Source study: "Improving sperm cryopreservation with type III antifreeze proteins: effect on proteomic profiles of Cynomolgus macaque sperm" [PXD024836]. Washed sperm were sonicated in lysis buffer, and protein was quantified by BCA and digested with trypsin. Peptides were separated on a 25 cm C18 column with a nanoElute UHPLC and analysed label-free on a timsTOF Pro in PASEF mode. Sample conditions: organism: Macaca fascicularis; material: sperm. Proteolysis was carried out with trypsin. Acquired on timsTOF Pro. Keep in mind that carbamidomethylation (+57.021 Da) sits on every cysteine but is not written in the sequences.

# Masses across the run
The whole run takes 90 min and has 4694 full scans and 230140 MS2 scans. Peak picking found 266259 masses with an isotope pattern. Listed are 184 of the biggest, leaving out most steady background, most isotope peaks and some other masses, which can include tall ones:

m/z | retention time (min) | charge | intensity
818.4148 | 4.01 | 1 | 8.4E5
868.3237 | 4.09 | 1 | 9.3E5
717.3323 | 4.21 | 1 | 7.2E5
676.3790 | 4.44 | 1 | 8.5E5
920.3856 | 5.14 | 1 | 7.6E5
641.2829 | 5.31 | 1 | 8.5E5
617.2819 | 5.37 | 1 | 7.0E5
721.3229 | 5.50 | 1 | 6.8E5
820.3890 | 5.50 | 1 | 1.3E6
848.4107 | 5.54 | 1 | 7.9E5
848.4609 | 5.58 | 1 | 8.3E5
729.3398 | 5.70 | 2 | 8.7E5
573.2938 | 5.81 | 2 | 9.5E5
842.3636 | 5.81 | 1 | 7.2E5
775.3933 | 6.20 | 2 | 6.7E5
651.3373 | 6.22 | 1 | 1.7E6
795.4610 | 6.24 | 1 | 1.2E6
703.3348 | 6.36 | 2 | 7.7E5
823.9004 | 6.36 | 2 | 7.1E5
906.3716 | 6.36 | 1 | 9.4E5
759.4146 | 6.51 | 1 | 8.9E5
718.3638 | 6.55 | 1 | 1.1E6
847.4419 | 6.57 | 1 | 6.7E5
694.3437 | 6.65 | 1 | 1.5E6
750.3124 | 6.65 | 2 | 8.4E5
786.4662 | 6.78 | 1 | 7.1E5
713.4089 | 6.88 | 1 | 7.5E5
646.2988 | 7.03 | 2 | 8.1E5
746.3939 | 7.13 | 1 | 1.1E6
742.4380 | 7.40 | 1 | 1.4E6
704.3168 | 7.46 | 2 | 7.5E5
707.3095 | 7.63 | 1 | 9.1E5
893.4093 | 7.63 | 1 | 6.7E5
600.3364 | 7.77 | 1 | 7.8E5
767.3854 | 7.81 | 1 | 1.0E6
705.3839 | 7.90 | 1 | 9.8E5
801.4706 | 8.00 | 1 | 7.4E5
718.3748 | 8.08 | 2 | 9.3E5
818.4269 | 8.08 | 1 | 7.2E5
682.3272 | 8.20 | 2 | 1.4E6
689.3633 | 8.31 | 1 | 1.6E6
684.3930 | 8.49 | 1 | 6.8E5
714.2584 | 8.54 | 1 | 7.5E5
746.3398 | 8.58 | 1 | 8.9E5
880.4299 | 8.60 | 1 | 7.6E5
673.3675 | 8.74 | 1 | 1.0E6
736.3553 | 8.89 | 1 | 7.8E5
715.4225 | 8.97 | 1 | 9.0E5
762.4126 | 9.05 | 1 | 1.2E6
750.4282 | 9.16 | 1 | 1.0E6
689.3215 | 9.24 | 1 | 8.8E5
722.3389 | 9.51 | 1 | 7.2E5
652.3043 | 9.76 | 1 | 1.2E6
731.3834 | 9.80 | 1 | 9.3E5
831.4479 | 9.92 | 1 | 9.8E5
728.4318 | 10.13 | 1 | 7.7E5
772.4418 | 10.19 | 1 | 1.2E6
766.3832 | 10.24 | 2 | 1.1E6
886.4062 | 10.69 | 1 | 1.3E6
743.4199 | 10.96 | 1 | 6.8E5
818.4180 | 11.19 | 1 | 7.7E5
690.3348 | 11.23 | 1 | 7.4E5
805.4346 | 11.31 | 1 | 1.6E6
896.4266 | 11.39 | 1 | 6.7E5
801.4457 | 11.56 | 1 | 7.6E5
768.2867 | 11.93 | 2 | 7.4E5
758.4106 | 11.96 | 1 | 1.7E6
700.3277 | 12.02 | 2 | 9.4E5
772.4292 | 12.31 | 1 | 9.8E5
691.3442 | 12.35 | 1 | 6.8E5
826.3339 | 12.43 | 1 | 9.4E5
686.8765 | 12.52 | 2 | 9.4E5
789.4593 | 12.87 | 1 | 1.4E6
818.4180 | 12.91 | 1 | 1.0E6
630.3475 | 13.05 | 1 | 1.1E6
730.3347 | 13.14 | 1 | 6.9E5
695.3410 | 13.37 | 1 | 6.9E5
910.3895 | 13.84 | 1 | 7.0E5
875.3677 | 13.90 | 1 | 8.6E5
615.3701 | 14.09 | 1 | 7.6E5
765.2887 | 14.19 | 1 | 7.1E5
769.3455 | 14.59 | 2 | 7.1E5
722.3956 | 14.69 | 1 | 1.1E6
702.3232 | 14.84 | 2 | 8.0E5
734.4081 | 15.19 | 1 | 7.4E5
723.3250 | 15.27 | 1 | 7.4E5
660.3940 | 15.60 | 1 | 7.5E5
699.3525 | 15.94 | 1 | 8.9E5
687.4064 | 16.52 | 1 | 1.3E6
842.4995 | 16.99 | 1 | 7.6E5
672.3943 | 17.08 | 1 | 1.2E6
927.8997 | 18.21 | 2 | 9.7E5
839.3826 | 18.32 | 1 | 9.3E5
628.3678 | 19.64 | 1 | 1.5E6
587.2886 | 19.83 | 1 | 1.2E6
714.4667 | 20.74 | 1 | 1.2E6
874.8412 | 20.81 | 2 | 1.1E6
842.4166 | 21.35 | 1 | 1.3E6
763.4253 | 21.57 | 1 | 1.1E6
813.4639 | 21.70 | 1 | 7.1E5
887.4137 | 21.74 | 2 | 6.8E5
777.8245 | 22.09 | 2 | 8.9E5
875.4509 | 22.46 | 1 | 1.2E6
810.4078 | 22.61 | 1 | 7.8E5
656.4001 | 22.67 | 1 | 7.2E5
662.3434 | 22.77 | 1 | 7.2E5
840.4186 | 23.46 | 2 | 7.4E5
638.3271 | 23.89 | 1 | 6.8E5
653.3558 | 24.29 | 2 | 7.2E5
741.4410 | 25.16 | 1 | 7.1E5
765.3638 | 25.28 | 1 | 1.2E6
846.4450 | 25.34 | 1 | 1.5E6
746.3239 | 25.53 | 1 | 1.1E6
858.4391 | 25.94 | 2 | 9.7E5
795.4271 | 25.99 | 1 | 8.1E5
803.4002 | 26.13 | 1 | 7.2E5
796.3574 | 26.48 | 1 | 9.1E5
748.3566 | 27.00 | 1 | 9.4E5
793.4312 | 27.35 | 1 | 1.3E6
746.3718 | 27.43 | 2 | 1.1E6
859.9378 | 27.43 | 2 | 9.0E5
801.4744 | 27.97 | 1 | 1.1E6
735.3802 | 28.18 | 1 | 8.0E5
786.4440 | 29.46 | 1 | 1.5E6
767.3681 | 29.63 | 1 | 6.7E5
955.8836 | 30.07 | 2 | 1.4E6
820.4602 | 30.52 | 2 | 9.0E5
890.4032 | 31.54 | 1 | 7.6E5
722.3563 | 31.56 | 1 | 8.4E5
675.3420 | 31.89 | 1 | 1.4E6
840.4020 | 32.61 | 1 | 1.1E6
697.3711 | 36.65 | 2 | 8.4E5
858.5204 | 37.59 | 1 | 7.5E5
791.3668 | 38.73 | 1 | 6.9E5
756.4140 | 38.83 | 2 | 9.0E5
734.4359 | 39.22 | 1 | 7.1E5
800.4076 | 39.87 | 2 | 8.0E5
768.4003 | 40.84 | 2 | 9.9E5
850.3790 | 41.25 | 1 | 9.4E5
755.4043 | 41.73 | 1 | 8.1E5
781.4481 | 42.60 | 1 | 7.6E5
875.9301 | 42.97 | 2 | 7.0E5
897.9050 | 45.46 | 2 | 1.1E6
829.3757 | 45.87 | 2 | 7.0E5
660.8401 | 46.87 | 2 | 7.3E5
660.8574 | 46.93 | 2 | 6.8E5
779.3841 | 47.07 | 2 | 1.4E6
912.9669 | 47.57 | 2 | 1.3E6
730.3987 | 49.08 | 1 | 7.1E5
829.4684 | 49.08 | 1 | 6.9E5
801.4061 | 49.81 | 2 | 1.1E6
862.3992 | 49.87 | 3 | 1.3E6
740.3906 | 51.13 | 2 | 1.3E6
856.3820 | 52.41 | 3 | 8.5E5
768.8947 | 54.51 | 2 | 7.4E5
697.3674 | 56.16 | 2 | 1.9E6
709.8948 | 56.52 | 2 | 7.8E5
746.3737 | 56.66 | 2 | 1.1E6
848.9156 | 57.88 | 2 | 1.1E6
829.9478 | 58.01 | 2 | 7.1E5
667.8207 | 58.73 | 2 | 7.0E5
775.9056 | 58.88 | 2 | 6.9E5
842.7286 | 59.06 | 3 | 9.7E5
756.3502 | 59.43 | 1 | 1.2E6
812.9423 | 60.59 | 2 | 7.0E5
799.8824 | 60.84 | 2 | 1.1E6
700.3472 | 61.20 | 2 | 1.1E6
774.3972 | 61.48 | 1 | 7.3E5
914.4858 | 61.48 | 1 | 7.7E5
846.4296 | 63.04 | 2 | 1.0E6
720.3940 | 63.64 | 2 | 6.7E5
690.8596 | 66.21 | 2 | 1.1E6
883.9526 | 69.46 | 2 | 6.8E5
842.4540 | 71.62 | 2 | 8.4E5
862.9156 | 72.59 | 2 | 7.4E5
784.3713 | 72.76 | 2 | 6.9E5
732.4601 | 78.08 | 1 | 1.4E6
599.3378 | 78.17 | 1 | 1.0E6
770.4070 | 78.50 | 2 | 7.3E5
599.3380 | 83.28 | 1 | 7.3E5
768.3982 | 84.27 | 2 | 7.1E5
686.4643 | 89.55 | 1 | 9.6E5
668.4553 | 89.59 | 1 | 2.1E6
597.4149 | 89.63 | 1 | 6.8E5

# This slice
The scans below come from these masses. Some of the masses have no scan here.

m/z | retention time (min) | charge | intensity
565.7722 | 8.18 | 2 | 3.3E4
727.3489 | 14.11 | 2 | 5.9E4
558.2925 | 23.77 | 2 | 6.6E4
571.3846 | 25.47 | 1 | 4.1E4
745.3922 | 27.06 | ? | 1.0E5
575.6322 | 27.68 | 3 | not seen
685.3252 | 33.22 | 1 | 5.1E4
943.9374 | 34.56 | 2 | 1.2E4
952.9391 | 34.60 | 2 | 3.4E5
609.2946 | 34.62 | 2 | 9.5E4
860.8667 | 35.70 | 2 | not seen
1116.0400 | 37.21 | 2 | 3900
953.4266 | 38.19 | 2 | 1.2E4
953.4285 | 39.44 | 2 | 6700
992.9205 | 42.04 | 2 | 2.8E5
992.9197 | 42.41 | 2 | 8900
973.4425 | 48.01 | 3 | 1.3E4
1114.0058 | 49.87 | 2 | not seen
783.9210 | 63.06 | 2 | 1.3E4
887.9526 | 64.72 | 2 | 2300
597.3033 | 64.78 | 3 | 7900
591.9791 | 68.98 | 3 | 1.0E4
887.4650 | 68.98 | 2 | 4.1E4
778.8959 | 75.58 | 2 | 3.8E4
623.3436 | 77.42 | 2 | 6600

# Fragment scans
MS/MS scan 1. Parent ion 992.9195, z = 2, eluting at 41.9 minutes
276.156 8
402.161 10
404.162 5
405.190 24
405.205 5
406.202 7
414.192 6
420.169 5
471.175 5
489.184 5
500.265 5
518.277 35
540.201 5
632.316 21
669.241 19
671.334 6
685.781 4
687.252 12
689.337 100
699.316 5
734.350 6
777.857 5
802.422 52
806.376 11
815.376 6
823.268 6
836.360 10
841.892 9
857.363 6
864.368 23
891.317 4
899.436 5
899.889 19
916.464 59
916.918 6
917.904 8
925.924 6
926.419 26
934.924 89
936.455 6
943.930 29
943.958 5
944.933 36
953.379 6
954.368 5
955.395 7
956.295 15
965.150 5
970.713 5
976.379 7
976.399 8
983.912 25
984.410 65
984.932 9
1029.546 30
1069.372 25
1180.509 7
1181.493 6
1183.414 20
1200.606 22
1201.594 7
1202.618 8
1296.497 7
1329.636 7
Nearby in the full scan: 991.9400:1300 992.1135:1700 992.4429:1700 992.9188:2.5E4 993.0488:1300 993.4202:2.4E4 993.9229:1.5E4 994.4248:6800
Ions assigned: y2 276.156 | b5 402.161 | y3 405.190 | int. EGNL 414.192 | b6-H2O 471.175 | b6 489.184 | y4-H2O 500.265 | y4 518.277 | y5 632.316 | y6-H2O 671.334 | b8-H3PO4 687.252 | y6 689.337 | y7 802.422 | y16-H3PO4(2+) 815.376 | y16(2+) 864.368 | y8-NH3 899.436 | y17(2+) 899.889 | y8 916.464 | p-H3PO4(2+) 943.930 | b10 956.295 | p-H2O(2+) 983.912 | p-NH3(2+) 984.410 | y9 1029.546 | b11 1069.372 | b12 1183.414 | y11 1200.606 | b13 1296.497 | y12 1329.636
Best match: DAAGSSS(ph)EGNLNLGNLEEK (uncertain); else DAAGSS(ph)SEGNLNLGNLEEK (outside chance); else DAAGS(ph)SSEGNLNLGNLEEK (outside chance)

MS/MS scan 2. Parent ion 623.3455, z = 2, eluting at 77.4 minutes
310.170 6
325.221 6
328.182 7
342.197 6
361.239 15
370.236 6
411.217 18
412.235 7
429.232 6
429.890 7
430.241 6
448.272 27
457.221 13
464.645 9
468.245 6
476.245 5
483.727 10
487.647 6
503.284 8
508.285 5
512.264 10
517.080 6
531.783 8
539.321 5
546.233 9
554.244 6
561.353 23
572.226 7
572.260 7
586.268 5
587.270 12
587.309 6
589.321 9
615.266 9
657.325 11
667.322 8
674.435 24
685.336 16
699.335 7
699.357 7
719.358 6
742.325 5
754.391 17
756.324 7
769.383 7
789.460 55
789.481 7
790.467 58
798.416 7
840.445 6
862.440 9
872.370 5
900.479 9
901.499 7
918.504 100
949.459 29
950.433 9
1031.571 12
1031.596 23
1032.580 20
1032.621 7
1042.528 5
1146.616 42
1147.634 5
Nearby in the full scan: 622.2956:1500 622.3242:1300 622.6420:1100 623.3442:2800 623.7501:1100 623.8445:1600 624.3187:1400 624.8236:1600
Ions assigned: b3-H2O 310.170 | b3 328.182 | int. DLL 342.197 | y3 361.239 | a4 429.232 | y4 448.272 | b4 457.221 | b5-H2O 554.244 | y5 561.353 | b5 572.260 | b6-H2O 667.322 | y6 674.435 | b6 685.336 | y7 789.481 | b7 798.416 | y8-H2O 900.479 | y8-NH3 901.499 | y8 918.504 | y9 1031.596 | y10 1146.616
Best match: VDIEDLLSTLK (secure)

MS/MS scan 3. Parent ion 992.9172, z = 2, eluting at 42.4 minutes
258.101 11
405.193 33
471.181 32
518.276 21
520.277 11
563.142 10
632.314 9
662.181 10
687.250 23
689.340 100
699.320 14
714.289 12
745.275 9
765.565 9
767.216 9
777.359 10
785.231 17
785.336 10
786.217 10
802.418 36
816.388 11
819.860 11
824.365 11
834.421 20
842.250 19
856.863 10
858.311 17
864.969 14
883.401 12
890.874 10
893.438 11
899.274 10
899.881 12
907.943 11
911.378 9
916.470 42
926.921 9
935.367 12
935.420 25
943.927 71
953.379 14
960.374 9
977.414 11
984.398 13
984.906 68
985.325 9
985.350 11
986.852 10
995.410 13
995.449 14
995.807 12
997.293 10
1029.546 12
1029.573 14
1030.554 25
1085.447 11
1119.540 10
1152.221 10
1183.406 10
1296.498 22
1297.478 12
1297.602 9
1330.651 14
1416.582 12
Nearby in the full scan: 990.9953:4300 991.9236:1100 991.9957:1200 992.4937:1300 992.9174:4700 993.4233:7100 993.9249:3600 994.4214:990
Ions assigned: b3 258.101 | y3 405.193 | b6-H3PO4 471.181 | y4 518.276 | y5 632.314 | b8-H3PO4 687.250 | y6 689.340 | b8-H2O 767.216 | b8 785.231 | y7 802.418 | b9 842.250 | b10-H3PO4 858.311 | y17-H2O(2+) 890.874 | y17(2+) 899.881 | y8 916.470 | y18(2+) 935.420 | p-H3PO4(2+) 943.927 | p-NH3(2+) 984.398 | y9 1029.546 | b12-H3PO4 1085.447 | b12 1183.406 | b13 1296.498
Best match: DAAGS(ph)SSEGNLNLGNLEEK (uncertain); else DAAGSS(ph)SEGNLNLGNLEEK (outside chance); else DAAGSSS(ph)EGNLNLGNLEEK (outside chance)

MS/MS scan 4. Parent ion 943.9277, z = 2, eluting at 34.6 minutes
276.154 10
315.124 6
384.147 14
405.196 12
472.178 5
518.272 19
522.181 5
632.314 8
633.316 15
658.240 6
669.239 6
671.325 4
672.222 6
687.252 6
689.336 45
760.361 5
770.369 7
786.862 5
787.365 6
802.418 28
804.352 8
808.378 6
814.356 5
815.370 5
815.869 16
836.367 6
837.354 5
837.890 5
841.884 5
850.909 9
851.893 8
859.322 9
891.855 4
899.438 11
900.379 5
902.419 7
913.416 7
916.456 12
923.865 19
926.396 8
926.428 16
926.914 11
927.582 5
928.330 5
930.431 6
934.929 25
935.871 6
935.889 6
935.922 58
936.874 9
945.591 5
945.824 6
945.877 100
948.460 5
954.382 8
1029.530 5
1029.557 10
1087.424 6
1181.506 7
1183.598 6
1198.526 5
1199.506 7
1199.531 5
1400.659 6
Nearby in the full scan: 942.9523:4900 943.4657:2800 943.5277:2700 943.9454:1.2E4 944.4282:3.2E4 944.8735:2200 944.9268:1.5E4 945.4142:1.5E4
Ions assigned: y2 276.154 | b4 315.124 | b5 384.147 | y3 405.196 | y4 518.272 | y5 632.314 | b8-H2O 669.239 | y6-H2O 671.325 | b8 687.252 | y6 689.336 | y15(2+) 786.862 | y15(2+) iso1 787.365 | y7 802.418 | y16(2+) 815.370 | y17-H2O(2+) 841.884 | y17(2+) 850.909 | y8-NH3 899.438 | y8 916.456 | p-H2O(2+) 934.929 | b11-NH3 954.382 | y9 1029.557 | b13-NH3 1181.506 | y11-NH3 1183.598 | b13 1198.526 | b13 iso1 1199.531
Best match: DAAGS(-h2o)SSEGNLNLGNLEEK (outside chance); else DAAGSS(-h2o)SEGNLNLGNLEEK (outside chance); else DAAGSSS(-h2o)EGNLNLGNLEEK (outside chance); else DAAGSSSE(-h2o)GNLNLGNLEEK (outside chance)

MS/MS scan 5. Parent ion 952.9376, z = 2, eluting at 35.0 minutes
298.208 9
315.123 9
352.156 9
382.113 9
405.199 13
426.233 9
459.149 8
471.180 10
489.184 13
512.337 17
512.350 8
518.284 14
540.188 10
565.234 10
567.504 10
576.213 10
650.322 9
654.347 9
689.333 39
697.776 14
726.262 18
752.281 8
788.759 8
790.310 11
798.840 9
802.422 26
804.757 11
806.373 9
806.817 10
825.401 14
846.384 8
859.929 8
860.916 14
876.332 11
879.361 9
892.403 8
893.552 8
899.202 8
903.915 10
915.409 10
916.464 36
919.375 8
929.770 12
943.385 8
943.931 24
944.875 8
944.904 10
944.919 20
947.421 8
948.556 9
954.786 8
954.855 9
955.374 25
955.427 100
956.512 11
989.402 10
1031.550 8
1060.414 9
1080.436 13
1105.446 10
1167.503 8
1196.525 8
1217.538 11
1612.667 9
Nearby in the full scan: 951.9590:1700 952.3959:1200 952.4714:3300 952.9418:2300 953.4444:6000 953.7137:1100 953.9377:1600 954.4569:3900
Ions assigned: b4 315.123 | y3 405.199 | b6-H2O 471.180 | b6 489.184 | y4 518.284 | b7 576.213 | y6 689.333 | y7 802.422 | y17(2+) 859.929 | b10 876.332 | y8 916.464 | p-H2O(2+) 943.931 | b11 989.402 | b17-NH3 1612.667
Best match: DAAGSSSEGNLNLGNLEEK (probable)

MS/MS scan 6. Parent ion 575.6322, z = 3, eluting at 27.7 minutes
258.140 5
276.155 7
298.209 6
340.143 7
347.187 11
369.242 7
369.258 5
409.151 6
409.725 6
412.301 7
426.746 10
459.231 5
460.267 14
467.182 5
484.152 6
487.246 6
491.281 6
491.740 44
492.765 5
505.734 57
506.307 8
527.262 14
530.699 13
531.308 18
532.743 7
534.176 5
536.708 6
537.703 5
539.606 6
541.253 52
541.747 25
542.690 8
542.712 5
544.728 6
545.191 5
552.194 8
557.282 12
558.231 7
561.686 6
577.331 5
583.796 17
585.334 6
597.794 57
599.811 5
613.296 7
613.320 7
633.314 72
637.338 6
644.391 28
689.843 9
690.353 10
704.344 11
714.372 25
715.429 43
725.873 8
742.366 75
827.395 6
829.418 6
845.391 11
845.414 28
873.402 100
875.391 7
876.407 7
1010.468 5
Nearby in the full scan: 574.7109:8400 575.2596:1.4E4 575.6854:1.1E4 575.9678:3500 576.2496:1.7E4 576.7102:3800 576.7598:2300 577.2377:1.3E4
Ions assigned: y2-H2O 258.140 | y2 276.155 | int. LAL 298.209 | int. MHA 340.143 | y3 347.187 | b3 369.258 | y8(2+) 426.746 | y4 460.267 | b8(2+) 505.734 | y5 531.308 | b9-NH3(2+) 532.743 | b9(2+) 541.253 | a5 585.334 | b10(2+) 597.794 | b5 613.320 | b11(2+) 633.314 | y6 644.391 | a6 714.372 | y7 715.429 | b6 742.366 | a7 845.414 | b7 873.402 | b8 1010.468
Best match: VLRDEEMHALALAEK (favoured); else VLRDEEMHALAIAEK (outside chance)

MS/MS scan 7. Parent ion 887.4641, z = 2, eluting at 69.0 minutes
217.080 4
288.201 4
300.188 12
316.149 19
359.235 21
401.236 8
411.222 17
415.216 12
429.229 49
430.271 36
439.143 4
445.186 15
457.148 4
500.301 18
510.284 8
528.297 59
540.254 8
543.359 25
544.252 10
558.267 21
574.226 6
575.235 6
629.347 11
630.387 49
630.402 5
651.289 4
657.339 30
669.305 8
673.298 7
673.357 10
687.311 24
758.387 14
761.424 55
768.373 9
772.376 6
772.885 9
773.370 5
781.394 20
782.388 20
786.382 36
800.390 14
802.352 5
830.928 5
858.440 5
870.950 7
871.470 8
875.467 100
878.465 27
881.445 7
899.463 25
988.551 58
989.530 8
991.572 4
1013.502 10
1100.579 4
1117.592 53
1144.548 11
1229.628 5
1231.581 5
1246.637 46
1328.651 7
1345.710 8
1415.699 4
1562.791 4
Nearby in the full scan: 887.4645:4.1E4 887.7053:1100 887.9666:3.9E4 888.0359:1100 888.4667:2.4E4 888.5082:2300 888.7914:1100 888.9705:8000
Ions assigned: int. SE 217.080 | y2 288.201 | b3 300.188 | int. VSE 316.149 | y3 359.235 | a4 401.236 | b4-H2O 411.222 | int. VSEV 415.216 | b4 429.229 | y4 430.271 | int. SEVE 445.186 | a5 500.301 | b5-H2O 510.284 | b5 528.297 | y5 543.359 | a6 629.347 | y6 630.387 | b6 657.339 | y12(2+) 673.357 | a7 758.387 | y7 761.424 | b7-H2O 768.373 | y14-H2O(2+) 772.376 | y14-NH3(2+) 772.885 | y14(2+) 781.394 | b7 786.382 | y15(2+) 830.928 | y8-NH3 858.440 | a8 871.470 | y8 875.467 | p-H2O(2+) 878.465 | b8-H2O 881.445 | b8 899.463 | y9 988.551 | b9 1013.502 | y10-NH3 1100.579 | y10 1117.592 | b10 1144.548 | y11-NH3 1229.628 | b11 1231.581 | y11 1246.637 | y12-NH3 1328.651 | y12 1345.710 | b13 1415.699
Best match: LVSEVEELNMSLAALR (secure)

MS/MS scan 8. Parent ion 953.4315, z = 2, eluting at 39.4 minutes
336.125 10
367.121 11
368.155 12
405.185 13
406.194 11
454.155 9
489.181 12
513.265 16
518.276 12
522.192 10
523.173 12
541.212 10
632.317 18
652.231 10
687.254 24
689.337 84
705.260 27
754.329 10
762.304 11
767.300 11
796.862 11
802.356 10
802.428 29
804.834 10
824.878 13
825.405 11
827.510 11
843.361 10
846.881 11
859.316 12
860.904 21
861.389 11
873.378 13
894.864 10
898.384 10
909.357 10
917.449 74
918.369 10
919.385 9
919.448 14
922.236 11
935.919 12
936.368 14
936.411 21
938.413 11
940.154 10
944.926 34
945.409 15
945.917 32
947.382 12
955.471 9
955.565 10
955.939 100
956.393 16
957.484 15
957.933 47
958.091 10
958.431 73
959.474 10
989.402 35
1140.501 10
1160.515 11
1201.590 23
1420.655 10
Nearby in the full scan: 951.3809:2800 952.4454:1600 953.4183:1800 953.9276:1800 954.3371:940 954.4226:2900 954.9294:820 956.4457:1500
Compared with scan 5, this peptide measures about 0.99 Da heavier. The peaks in common include that scan's b11, y4, y6 and y7. Shifted by that mass: that scan's y8 to 917.449.
Ions assigned: y4 518.276 | y5 632.317 | b8-H2O 687.254 | y6 689.337 | b8 705.260 | y7 802.428 | y16(2+) 824.878 | y8 917.449 | b11 989.402 | y11 1201.590
Best match: DAAGSSSEGNLN(deam)LGNLEEK (probable)

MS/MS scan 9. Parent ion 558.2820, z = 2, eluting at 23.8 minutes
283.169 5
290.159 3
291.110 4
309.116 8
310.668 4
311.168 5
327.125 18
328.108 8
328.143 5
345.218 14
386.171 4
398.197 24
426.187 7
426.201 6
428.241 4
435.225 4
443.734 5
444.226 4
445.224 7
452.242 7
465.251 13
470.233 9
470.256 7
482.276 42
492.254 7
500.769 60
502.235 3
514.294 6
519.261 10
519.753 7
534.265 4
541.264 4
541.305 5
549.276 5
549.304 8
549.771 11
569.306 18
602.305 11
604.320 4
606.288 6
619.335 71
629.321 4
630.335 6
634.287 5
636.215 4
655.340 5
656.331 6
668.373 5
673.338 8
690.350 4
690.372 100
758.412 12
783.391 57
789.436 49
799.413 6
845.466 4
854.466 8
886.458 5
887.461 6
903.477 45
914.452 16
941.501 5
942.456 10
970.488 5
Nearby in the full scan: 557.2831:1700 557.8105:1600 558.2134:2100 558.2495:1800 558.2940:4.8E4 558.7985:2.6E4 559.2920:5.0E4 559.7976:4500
Ions assigned: b3-H2O 309.116 | int. PNV 311.168 | b3 327.125 | y3 345.218 | b7(2+) 386.171 | a4 398.197 | b4 426.187 | y8-NH3(2+) 443.734 | int. VAHH 445.224 | y8(2+) 452.242 | y4-NH3 465.251 | y4 482.276 | y9-NH3(2+) 492.254 | y9(2+) 500.769 | int. PNVAH 519.261 | p-H2O(2+) 549.276 | p-NH3(2+) 549.771 | y5-NH3 602.305 | a6 606.288 | y5 619.335 | b6 634.287 | y6-NH3 673.338 | y6 690.372 | y7 789.436 | y8-NH3 886.458 | y8 903.477
Best match: DPNVAHHLGR (secure)

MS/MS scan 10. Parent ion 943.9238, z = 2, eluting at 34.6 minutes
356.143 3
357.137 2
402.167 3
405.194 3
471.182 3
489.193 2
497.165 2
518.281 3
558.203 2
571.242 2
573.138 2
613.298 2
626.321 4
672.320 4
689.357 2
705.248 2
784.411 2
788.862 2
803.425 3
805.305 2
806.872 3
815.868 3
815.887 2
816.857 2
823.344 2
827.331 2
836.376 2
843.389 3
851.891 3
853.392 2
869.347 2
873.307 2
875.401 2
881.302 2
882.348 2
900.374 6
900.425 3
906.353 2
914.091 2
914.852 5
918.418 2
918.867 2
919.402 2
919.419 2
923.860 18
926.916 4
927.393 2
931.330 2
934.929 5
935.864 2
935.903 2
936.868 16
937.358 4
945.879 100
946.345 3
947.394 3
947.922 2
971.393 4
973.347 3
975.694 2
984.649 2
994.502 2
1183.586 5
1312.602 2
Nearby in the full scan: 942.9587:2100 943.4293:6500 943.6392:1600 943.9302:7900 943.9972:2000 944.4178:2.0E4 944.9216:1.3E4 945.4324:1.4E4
Ions assigned: b5 402.167 | y3 405.194 | b6-H2O 471.182 | b6 489.193 | y4 518.281 | y6-NH3 672.320 | y6 689.357 | y7-H2O 784.411 | y16-NH3(2+) 806.872 | p-H2O(2+) 934.929 | b11 971.393 | y11-NH3 1183.586
Best match: DAAGSSS(-h2o)EGNLNLGNLEEK (outside chance); else DAAGSSSE(-h2o)GNLNLGNLEEK (outside chance)

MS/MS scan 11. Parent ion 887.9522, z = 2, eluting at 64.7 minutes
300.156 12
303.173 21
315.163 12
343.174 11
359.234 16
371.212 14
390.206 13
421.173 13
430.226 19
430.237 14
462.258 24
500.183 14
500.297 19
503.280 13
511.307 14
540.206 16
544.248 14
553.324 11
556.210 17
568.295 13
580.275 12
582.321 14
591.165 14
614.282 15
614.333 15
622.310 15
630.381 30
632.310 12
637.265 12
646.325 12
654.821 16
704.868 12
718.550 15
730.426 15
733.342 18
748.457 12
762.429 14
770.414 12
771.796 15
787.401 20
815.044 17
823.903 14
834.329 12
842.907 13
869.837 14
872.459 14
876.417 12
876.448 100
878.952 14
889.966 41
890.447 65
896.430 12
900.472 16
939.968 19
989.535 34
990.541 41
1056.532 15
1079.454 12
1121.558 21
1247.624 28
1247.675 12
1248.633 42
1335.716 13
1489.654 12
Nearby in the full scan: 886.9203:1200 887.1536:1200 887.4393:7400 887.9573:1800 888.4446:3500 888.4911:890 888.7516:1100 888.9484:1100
Compared with scan 7, the neutral mass is about 0.98 Da heavier. Shared peaks include that scan's y3 and y6. Moved by the same mass: that scan's y8 to 876.448, y9 to 989.535, y11 to 1247.624.
Ions assigned: y3 359.234 | y8-NH3(2+) 430.226 | y6 630.381 | y8 876.448 | p-H2O(2+) 878.952 | y9 989.535 | y9 iso1 990.541 | y11 1247.624 | y11 iso1 1248.633
Best match: LVSEVEELN(deam)MSLAALR (uncertain)

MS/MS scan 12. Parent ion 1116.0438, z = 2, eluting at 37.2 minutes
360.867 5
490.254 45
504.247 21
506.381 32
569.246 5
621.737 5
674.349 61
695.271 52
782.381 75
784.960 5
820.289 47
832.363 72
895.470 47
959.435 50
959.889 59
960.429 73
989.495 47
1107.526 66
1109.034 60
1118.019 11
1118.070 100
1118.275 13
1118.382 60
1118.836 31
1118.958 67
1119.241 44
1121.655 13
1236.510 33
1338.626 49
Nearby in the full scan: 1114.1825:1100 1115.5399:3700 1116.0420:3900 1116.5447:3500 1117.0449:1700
Ions assigned: y6 504.247 | y8 674.349 | b7 782.381 | b8 895.470 | y19(2+) 959.435 | y11 989.495
Best match: ALKPPCDLSMQSVEVAGSGGAR isolated at M+1 (probable)

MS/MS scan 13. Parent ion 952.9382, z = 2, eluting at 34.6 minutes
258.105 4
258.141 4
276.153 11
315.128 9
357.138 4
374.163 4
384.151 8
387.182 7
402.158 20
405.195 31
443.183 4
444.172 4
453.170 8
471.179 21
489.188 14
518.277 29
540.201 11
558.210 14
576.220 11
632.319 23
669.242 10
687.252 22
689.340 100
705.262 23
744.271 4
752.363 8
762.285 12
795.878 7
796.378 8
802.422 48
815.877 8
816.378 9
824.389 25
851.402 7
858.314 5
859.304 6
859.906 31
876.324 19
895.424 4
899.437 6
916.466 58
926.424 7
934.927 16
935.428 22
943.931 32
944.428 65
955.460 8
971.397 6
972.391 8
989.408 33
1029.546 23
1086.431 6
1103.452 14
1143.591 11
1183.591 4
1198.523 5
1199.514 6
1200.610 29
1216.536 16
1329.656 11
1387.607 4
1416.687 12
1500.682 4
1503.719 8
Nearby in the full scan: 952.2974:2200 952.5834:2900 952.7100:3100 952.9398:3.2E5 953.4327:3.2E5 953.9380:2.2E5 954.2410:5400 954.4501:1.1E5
The same precursor as scan 5 and at about the same time. The peaks in common include scan 5's b7, b10, b11, y3, y4, y6, y7 and y8.
Ions assigned: b3 258.105 | y2-H2O 258.141 | y2 276.153 | b4 315.128 | a5 374.163 | b5-H2O 384.151 | y3-H2O 387.182 | b5 402.158 | y3 405.195 | b6-H2O 471.179 | b6 489.188 | y4 518.277 | b7-H2O 558.210 | b7 576.220 | y5 632.319 | b8-H2O 687.252 | y6 689.340 | b8 705.262 | b9-H2O 744.271 | y14(2+) 752.363 | b9 762.285 | y15(2+) 795.878 | y15(2+) iso1 796.378 | y7 802.422 | y16-NH3(2+) 815.877 | y16-NH3(2+) iso1 816.378 | y16(2+) 824.389 | b10-H2O 858.314 | b10-NH3 859.304 | y17(2+) 859.906 | b10 876.324 | y18(2+) 895.424 | y8-NH3 899.437 | y8 916.466 | p-H2O(2+) 943.931 | p-NH3(2+) 944.428 | b11-H2O 971.397 | b11-NH3 972.391 | b11 989.408 | y9 1029.546 | b12-NH3 1086.431 | b12 1103.452 | y10 1143.591 | y11-NH3 1183.591 | b13-H2O 1198.523 | b13-NH3 1199.514 | y11 1200.610 | b13 1216.536 | y12 1329.656 | b15 1387.607 | y13 1416.687 | b16 1500.682 | y14 1503.719
Best match: DAAGSSSEGNLNLGNLEEK (secure)

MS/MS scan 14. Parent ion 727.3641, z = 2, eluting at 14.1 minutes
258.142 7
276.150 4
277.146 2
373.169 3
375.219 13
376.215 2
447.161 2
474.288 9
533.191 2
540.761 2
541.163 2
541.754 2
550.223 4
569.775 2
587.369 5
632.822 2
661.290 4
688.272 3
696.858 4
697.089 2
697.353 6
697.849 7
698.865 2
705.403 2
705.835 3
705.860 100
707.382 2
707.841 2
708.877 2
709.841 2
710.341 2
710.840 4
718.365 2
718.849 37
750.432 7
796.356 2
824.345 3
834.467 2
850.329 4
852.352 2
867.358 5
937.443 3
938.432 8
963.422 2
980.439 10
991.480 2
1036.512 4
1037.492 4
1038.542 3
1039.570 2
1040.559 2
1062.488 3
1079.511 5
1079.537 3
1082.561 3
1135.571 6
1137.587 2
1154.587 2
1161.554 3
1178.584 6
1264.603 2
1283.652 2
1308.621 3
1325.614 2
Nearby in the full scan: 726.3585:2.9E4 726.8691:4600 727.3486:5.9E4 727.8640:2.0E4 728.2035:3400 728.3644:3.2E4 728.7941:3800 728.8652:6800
Ions assigned: b2 258.142 | y2 276.150 | b3 373.169 | y3 375.219 | int. DCK(carb) 447.161 | y4 474.288 | b4 533.191 | y5 587.369 | p-H2O(2+) 718.365 | p-NH3(2+) 718.849 | y6 750.432 | b6-NH3 850.329 | b6 867.358 | b7-NH3 963.422 | b7 980.439 | b8-NH3 1062.488 | b8 1079.511 | b9-NH3 1161.554 | b9 1178.584 | y10 1325.614
Best match: KEDCK(carb)YIVVEK (favoured); else K(carb)EDCKYIVVEK (outside chance)

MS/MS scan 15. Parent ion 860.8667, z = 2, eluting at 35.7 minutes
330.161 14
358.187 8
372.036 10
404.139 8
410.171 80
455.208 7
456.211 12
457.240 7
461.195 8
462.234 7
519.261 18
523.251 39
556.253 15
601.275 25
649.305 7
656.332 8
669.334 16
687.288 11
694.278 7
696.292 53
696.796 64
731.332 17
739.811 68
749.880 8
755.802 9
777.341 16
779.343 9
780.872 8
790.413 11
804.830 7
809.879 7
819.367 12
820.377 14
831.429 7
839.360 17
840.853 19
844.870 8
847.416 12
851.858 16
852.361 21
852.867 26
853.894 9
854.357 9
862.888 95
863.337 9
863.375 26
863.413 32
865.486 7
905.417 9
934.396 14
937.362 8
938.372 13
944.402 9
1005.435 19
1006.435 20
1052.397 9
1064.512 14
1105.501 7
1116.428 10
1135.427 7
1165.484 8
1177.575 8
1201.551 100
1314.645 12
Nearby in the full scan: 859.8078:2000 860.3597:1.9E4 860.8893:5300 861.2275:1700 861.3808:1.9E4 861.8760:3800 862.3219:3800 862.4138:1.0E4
Ions assigned: b3 330.161 | int. PELD 455.208 | y3 462.234 | y4 519.261 | b5 556.253 | b6 669.334 | y11-H2O(2+) 687.288 | y11(2+) 696.292 | y11(2+) iso1 696.796 | y12(2+) 739.811 | y6 777.341 | p-H2O(2+) 851.858 | p-NH3(2+) 852.361 | p-NH3(2+) iso1 852.867 | y7 937.362 | b8 944.402 | y8 1052.397 | y9 1165.484
Best match: IESPELDCEEGWTR (probable)

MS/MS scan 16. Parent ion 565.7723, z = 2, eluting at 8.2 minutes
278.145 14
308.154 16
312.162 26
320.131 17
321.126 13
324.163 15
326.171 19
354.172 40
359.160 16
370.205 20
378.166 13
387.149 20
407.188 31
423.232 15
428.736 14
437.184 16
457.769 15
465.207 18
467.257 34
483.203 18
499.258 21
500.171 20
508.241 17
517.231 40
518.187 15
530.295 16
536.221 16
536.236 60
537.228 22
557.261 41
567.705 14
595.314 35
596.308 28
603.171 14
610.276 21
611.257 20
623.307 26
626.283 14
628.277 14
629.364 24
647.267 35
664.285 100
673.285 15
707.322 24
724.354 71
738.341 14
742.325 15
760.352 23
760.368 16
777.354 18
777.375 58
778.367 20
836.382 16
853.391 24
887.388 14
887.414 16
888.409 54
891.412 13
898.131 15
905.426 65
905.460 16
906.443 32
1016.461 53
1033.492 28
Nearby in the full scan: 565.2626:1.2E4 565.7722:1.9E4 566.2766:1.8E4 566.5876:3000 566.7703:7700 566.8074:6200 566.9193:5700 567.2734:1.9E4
Ions assigned: y2 278.145 | b3 354.172 | int. QQL 370.205 | int. QEE 387.149 | y3 407.188 | b4 467.257 | y8-H2O(2+) 508.241 | int. QEEM 518.187 | y4 536.236 | p-NH3(2+) 557.261 | b5 595.314 | y5-NH3 647.267 | y5 664.285 | b6-NH3 707.322 | b6 724.354 | y6-NH3 760.352 | y6 777.375 | b7-NH3 836.382 | b7 853.391 | y7-H2O 887.414 | y7-NH3 888.409 | y7 905.426 | y8-NH3 1016.461 | y8 1033.492
Best match: PQQLQEEMK (secure)

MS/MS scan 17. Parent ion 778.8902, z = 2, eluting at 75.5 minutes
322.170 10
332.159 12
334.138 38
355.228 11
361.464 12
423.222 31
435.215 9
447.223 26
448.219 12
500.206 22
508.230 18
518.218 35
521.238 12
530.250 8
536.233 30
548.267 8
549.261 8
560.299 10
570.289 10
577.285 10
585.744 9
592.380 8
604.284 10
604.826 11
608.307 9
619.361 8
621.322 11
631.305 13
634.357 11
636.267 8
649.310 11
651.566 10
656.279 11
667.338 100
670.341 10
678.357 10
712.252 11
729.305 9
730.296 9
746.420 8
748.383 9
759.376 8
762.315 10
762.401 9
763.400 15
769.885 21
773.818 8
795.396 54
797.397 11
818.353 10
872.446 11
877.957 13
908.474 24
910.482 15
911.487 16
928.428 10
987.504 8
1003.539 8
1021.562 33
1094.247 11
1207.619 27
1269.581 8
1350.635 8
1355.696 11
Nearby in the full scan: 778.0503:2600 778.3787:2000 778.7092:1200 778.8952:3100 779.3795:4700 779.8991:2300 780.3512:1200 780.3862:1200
Ions assigned: a3 322.170 | b3-H2O 332.159 | int. FGE 334.138 | int. LIQ 355.228 | y3 423.222 | int. FGEL 447.223 | b5-H2O 518.218 | int. PFFE 521.238 | b5 536.233 | y4 570.289 | a6 621.322 | b6-H2O 631.305 | b6 649.310 | y5 667.338 | b7 762.401 | p-H2O(2+) 769.885 | y6 795.396 | b8-H2O 872.446 | y7 908.474 | b9 987.504 | y8-H2O 1003.539 | y8 1021.562 | y10 1207.619
Best match: TTFGELIQPFFEK (secure)

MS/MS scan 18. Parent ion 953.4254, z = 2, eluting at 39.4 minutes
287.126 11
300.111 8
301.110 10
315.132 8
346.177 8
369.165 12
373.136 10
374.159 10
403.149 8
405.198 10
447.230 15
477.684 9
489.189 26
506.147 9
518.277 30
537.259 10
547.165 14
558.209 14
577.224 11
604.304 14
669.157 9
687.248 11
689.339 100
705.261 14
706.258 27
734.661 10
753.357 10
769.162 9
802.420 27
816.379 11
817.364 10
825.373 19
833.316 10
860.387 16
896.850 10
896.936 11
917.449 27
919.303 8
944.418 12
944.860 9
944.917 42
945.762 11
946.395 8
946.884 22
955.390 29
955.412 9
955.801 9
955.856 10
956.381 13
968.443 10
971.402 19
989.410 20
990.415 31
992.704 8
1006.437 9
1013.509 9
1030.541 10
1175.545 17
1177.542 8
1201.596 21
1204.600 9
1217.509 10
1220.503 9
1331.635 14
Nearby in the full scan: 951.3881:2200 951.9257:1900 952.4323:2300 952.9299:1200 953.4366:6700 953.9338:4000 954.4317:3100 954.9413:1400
The same precursor as scan 8 and at about the same time. The peaks in common include scan 8's b8, b11, y4, y6, y7, y8 and y11.
Ions assigned: int. EGN 301.110 | b4 315.132 | y3 405.198 | b6 489.189 | y4 518.277 | b7-H2O 558.209 | b8-H2O 687.248 | y6 689.339 | b8 705.261 | y7 802.420 | y17(2+) 860.387 | y8 917.449 | p-H2O(2+) 944.418 | p-NH3(2+) 944.917 | b11-H2O 971.402 | b11 989.410 | y9-NH3 1013.509 | y9 1030.541 | y11 1201.596 | b13 1217.509
Best match: DAAGSSSEGNLN(deam)LGNLEEK (secure)

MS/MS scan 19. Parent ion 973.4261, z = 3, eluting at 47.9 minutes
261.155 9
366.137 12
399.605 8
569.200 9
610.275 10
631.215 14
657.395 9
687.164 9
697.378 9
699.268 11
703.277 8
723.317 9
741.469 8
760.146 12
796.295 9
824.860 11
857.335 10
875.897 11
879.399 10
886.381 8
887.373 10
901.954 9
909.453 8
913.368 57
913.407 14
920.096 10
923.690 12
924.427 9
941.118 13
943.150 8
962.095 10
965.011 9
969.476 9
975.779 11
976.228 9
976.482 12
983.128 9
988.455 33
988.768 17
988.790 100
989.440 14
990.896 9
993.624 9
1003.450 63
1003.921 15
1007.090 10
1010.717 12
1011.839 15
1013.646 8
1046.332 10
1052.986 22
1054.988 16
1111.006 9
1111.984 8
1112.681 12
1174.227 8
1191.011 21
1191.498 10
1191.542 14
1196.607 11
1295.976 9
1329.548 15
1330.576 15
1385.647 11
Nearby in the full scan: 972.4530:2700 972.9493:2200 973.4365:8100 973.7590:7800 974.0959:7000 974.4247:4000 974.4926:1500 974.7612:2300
Ions assigned: b2 261.155 | y6 697.378 | b5 699.268 | b6-H2O 796.295 | b7 913.368 | y18(2+) 1003.450 | y19(2+) 1052.986 | y23(2+) 1329.548
Best match: LFDYCDVPQCAASSFDCGKPQVEPK (uncertain)

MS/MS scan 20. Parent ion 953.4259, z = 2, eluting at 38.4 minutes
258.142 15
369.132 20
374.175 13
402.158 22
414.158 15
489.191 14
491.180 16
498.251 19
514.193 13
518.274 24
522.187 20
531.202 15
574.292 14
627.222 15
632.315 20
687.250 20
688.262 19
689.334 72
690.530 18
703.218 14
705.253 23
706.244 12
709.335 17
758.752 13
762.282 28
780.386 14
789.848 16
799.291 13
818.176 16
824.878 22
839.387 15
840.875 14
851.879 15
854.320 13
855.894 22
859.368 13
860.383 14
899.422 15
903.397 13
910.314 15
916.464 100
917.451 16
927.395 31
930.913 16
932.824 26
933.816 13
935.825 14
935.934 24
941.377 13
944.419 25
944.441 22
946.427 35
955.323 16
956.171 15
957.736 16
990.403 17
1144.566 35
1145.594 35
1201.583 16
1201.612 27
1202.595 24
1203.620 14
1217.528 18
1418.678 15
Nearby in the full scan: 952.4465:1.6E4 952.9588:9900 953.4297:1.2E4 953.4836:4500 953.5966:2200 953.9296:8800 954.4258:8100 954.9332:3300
Same precursor as scan 18. A modification may sit on another residue here, which would move the fragments between the two sites. Recurring here: that scan's b6, b8, b13, y4, y6, y11 and y17(2+).
Ions assigned: y2-H2O 258.142 | b5 402.158 | b6 489.191 | y4 518.274 | y5 632.315 | b8-H2O 687.250 | y6 689.334 | b8 705.253 | y13(2+) 709.335 | b9 762.282 | y16(2+) 824.878 | y17-NH3(2+) 851.879 | y17(2+) 860.383 | y8-NH3 899.422 | y8 916.464 | p-H2O(2+) 944.441 | b11 990.403 | y10 1144.566 | y11 1201.612 | b13 1217.528
Best match: DAAGSSSEGN(deam)LNLGNLEEK (probable); else DAAGSSSEGNLN(deam)LGNLEEK (outside chance)

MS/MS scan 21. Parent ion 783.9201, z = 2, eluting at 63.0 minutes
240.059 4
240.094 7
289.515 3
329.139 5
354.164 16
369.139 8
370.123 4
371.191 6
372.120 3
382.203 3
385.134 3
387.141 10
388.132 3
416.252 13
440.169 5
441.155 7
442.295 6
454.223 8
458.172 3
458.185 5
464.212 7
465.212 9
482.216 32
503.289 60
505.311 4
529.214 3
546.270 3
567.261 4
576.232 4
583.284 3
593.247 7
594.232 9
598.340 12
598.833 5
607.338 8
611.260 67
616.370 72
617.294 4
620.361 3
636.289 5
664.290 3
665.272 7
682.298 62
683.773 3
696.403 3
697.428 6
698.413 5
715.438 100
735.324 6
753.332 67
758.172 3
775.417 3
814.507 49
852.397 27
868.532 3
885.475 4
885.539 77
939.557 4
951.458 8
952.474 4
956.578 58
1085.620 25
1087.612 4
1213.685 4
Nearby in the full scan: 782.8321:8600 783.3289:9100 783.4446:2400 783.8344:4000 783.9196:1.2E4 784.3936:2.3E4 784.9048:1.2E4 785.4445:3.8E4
Ions assigned: int. QEA 329.139 | b3 354.164 | int. IEQ 371.191 | y3 416.252 | a4 454.223 | int. EQEA 458.185 | b4-H2O 464.212 | b4 482.216 | y4 503.289 | b5-H2O 593.247 | b5-NH3 594.232 | y11-H2O(2+) 598.340 | y11-NH3(2+) 598.833 | y11(2+) 607.338 | b5 611.260 | y5 616.370 | b6-H2O 664.290 | b6-NH3 665.272 | b6 682.298 | y6-H2O 697.428 | y6-NH3 698.413 | y6 715.438 | b7-H2O 735.324 | b7 753.332 | y7 814.507 | b8 852.397 | y8 885.539 | y9-NH3 939.557 | b9 951.458 | y9 956.578 | y10 1085.620 | y11 1213.685
Best match: (pyro)-EIEQEAAVVLSQLR (favoured)

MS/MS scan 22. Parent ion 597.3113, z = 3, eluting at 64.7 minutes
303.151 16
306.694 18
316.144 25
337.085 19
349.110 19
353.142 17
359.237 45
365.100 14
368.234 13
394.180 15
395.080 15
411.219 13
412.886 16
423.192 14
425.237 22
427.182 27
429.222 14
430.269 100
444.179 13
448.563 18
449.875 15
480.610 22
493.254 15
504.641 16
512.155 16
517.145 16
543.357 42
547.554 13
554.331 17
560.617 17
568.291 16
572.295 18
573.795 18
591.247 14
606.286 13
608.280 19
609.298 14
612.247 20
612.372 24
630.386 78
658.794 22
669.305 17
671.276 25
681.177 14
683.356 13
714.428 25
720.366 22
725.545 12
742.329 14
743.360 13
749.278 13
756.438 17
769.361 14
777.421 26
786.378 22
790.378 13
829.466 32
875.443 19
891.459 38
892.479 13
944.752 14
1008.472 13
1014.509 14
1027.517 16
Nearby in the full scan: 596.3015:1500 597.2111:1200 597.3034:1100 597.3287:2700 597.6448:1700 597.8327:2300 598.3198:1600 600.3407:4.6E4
Against scan 7, this peptide measures about 16.00 Da heavier. Shared peaks include scan 7's b4, b7, y3, y4, y5 and y6. Moved by the same mass: scan 7's y7 to 777.421, y8 to 891.459.
Ions assigned: y6-H2O(2+) 306.694 | int. VSE 316.144 | y3 359.237 | b4-H2O 411.219 | b4 429.222 | y4 430.269 | y5 543.357 | y6-H2O 612.372 | y6 630.386 | y7 777.421 | b7 786.378 | y8 891.459
Best match: LVSEVEELNM(ox)SLAALR (probable)

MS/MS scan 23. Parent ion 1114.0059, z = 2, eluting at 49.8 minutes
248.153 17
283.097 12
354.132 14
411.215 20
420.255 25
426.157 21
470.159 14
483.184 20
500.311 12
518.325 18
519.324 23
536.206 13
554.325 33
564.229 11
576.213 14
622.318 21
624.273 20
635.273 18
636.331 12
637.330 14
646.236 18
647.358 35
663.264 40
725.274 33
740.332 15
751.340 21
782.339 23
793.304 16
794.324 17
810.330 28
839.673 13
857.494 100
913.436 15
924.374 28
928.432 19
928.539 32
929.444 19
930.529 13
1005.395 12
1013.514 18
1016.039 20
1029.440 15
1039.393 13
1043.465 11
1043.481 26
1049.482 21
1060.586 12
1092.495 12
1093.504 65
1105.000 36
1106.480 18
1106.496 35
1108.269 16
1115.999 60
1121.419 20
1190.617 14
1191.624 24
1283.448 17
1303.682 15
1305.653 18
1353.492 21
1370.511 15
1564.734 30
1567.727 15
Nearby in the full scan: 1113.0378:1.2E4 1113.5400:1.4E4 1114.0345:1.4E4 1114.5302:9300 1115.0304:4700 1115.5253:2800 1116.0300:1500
Ions assigned: b4-H2O 354.132 | int. APIE 411.215 | b5-NH3 426.157 | b6-NH3 483.184 | y4-H2O 500.311 | y4 518.325 | a7 635.273 | b7-NH3 646.236 | y5 647.358 | b7 663.264 | a8 782.339 | b8-NH3 793.304 | b8 810.330 | y7 857.494 | b9 924.374 | y16(2+) 928.432 | y8 928.539 | b10 1039.393 | p-H2O(2+) 1105.000 | b13-NH3 1353.492 | b13 1370.511 | y13 1564.734
Best match: AANDAGYFNDEMAPIEVKTK(carb) (outside chance); else AANDAGYFNDEMAPIEVK(carb)TK (outside chance)

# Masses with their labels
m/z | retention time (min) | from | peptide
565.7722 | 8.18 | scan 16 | PQQLQEEMK
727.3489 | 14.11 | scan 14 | KEDCK(carb)YIVVEK (site uncertain)
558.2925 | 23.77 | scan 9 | DPNVAHHLGR
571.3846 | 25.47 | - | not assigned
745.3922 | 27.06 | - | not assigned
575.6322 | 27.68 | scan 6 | VLRDEEMHALALAEK (I or L uncertain)
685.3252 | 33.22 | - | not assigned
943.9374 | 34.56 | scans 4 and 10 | DAAGS(-h2o)SSEGNLNLGNLEEK (site uncertain)
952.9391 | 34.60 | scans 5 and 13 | DAAGSSSEGNLNLGNLEEK
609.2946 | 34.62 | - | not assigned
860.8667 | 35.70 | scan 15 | IESPELDCEEGWTR
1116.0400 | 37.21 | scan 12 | ALKPPCDLSMQSVEVAGSGGAR isolated at M+1
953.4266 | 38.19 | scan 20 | DAAGSSSEGN(deam)LNLGNLEEK (site uncertain)
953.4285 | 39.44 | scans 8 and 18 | DAAGSSSEGNLN(deam)LGNLEEK
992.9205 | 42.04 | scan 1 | DAAGSSS(ph)EGNLNLGNLEEK (site uncertain)
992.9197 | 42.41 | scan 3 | DAAGS(ph)SSEGNLNLGNLEEK (site uncertain)
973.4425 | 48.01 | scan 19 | LFDYCDVPQCAASSFDCGKPQVEPK (uncertain)
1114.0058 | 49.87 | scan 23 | AANDAGYFNDEMAPIEVKTK(carb) (only a guess)
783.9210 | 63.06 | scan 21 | (pyro)-EIEQEAAVVLSQLR (uncertain)
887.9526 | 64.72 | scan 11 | LVSEVEELN(deam)MSLAALR (uncertain)
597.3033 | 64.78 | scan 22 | LVSEVEELNM(ox)SLAALR
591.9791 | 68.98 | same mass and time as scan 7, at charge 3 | LVSEVEELNMSLAALR
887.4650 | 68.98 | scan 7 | LVSEVEELNMSLAALR
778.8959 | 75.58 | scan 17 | TTFGELIQPFFEK
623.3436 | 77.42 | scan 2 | VDIEDLLSTLK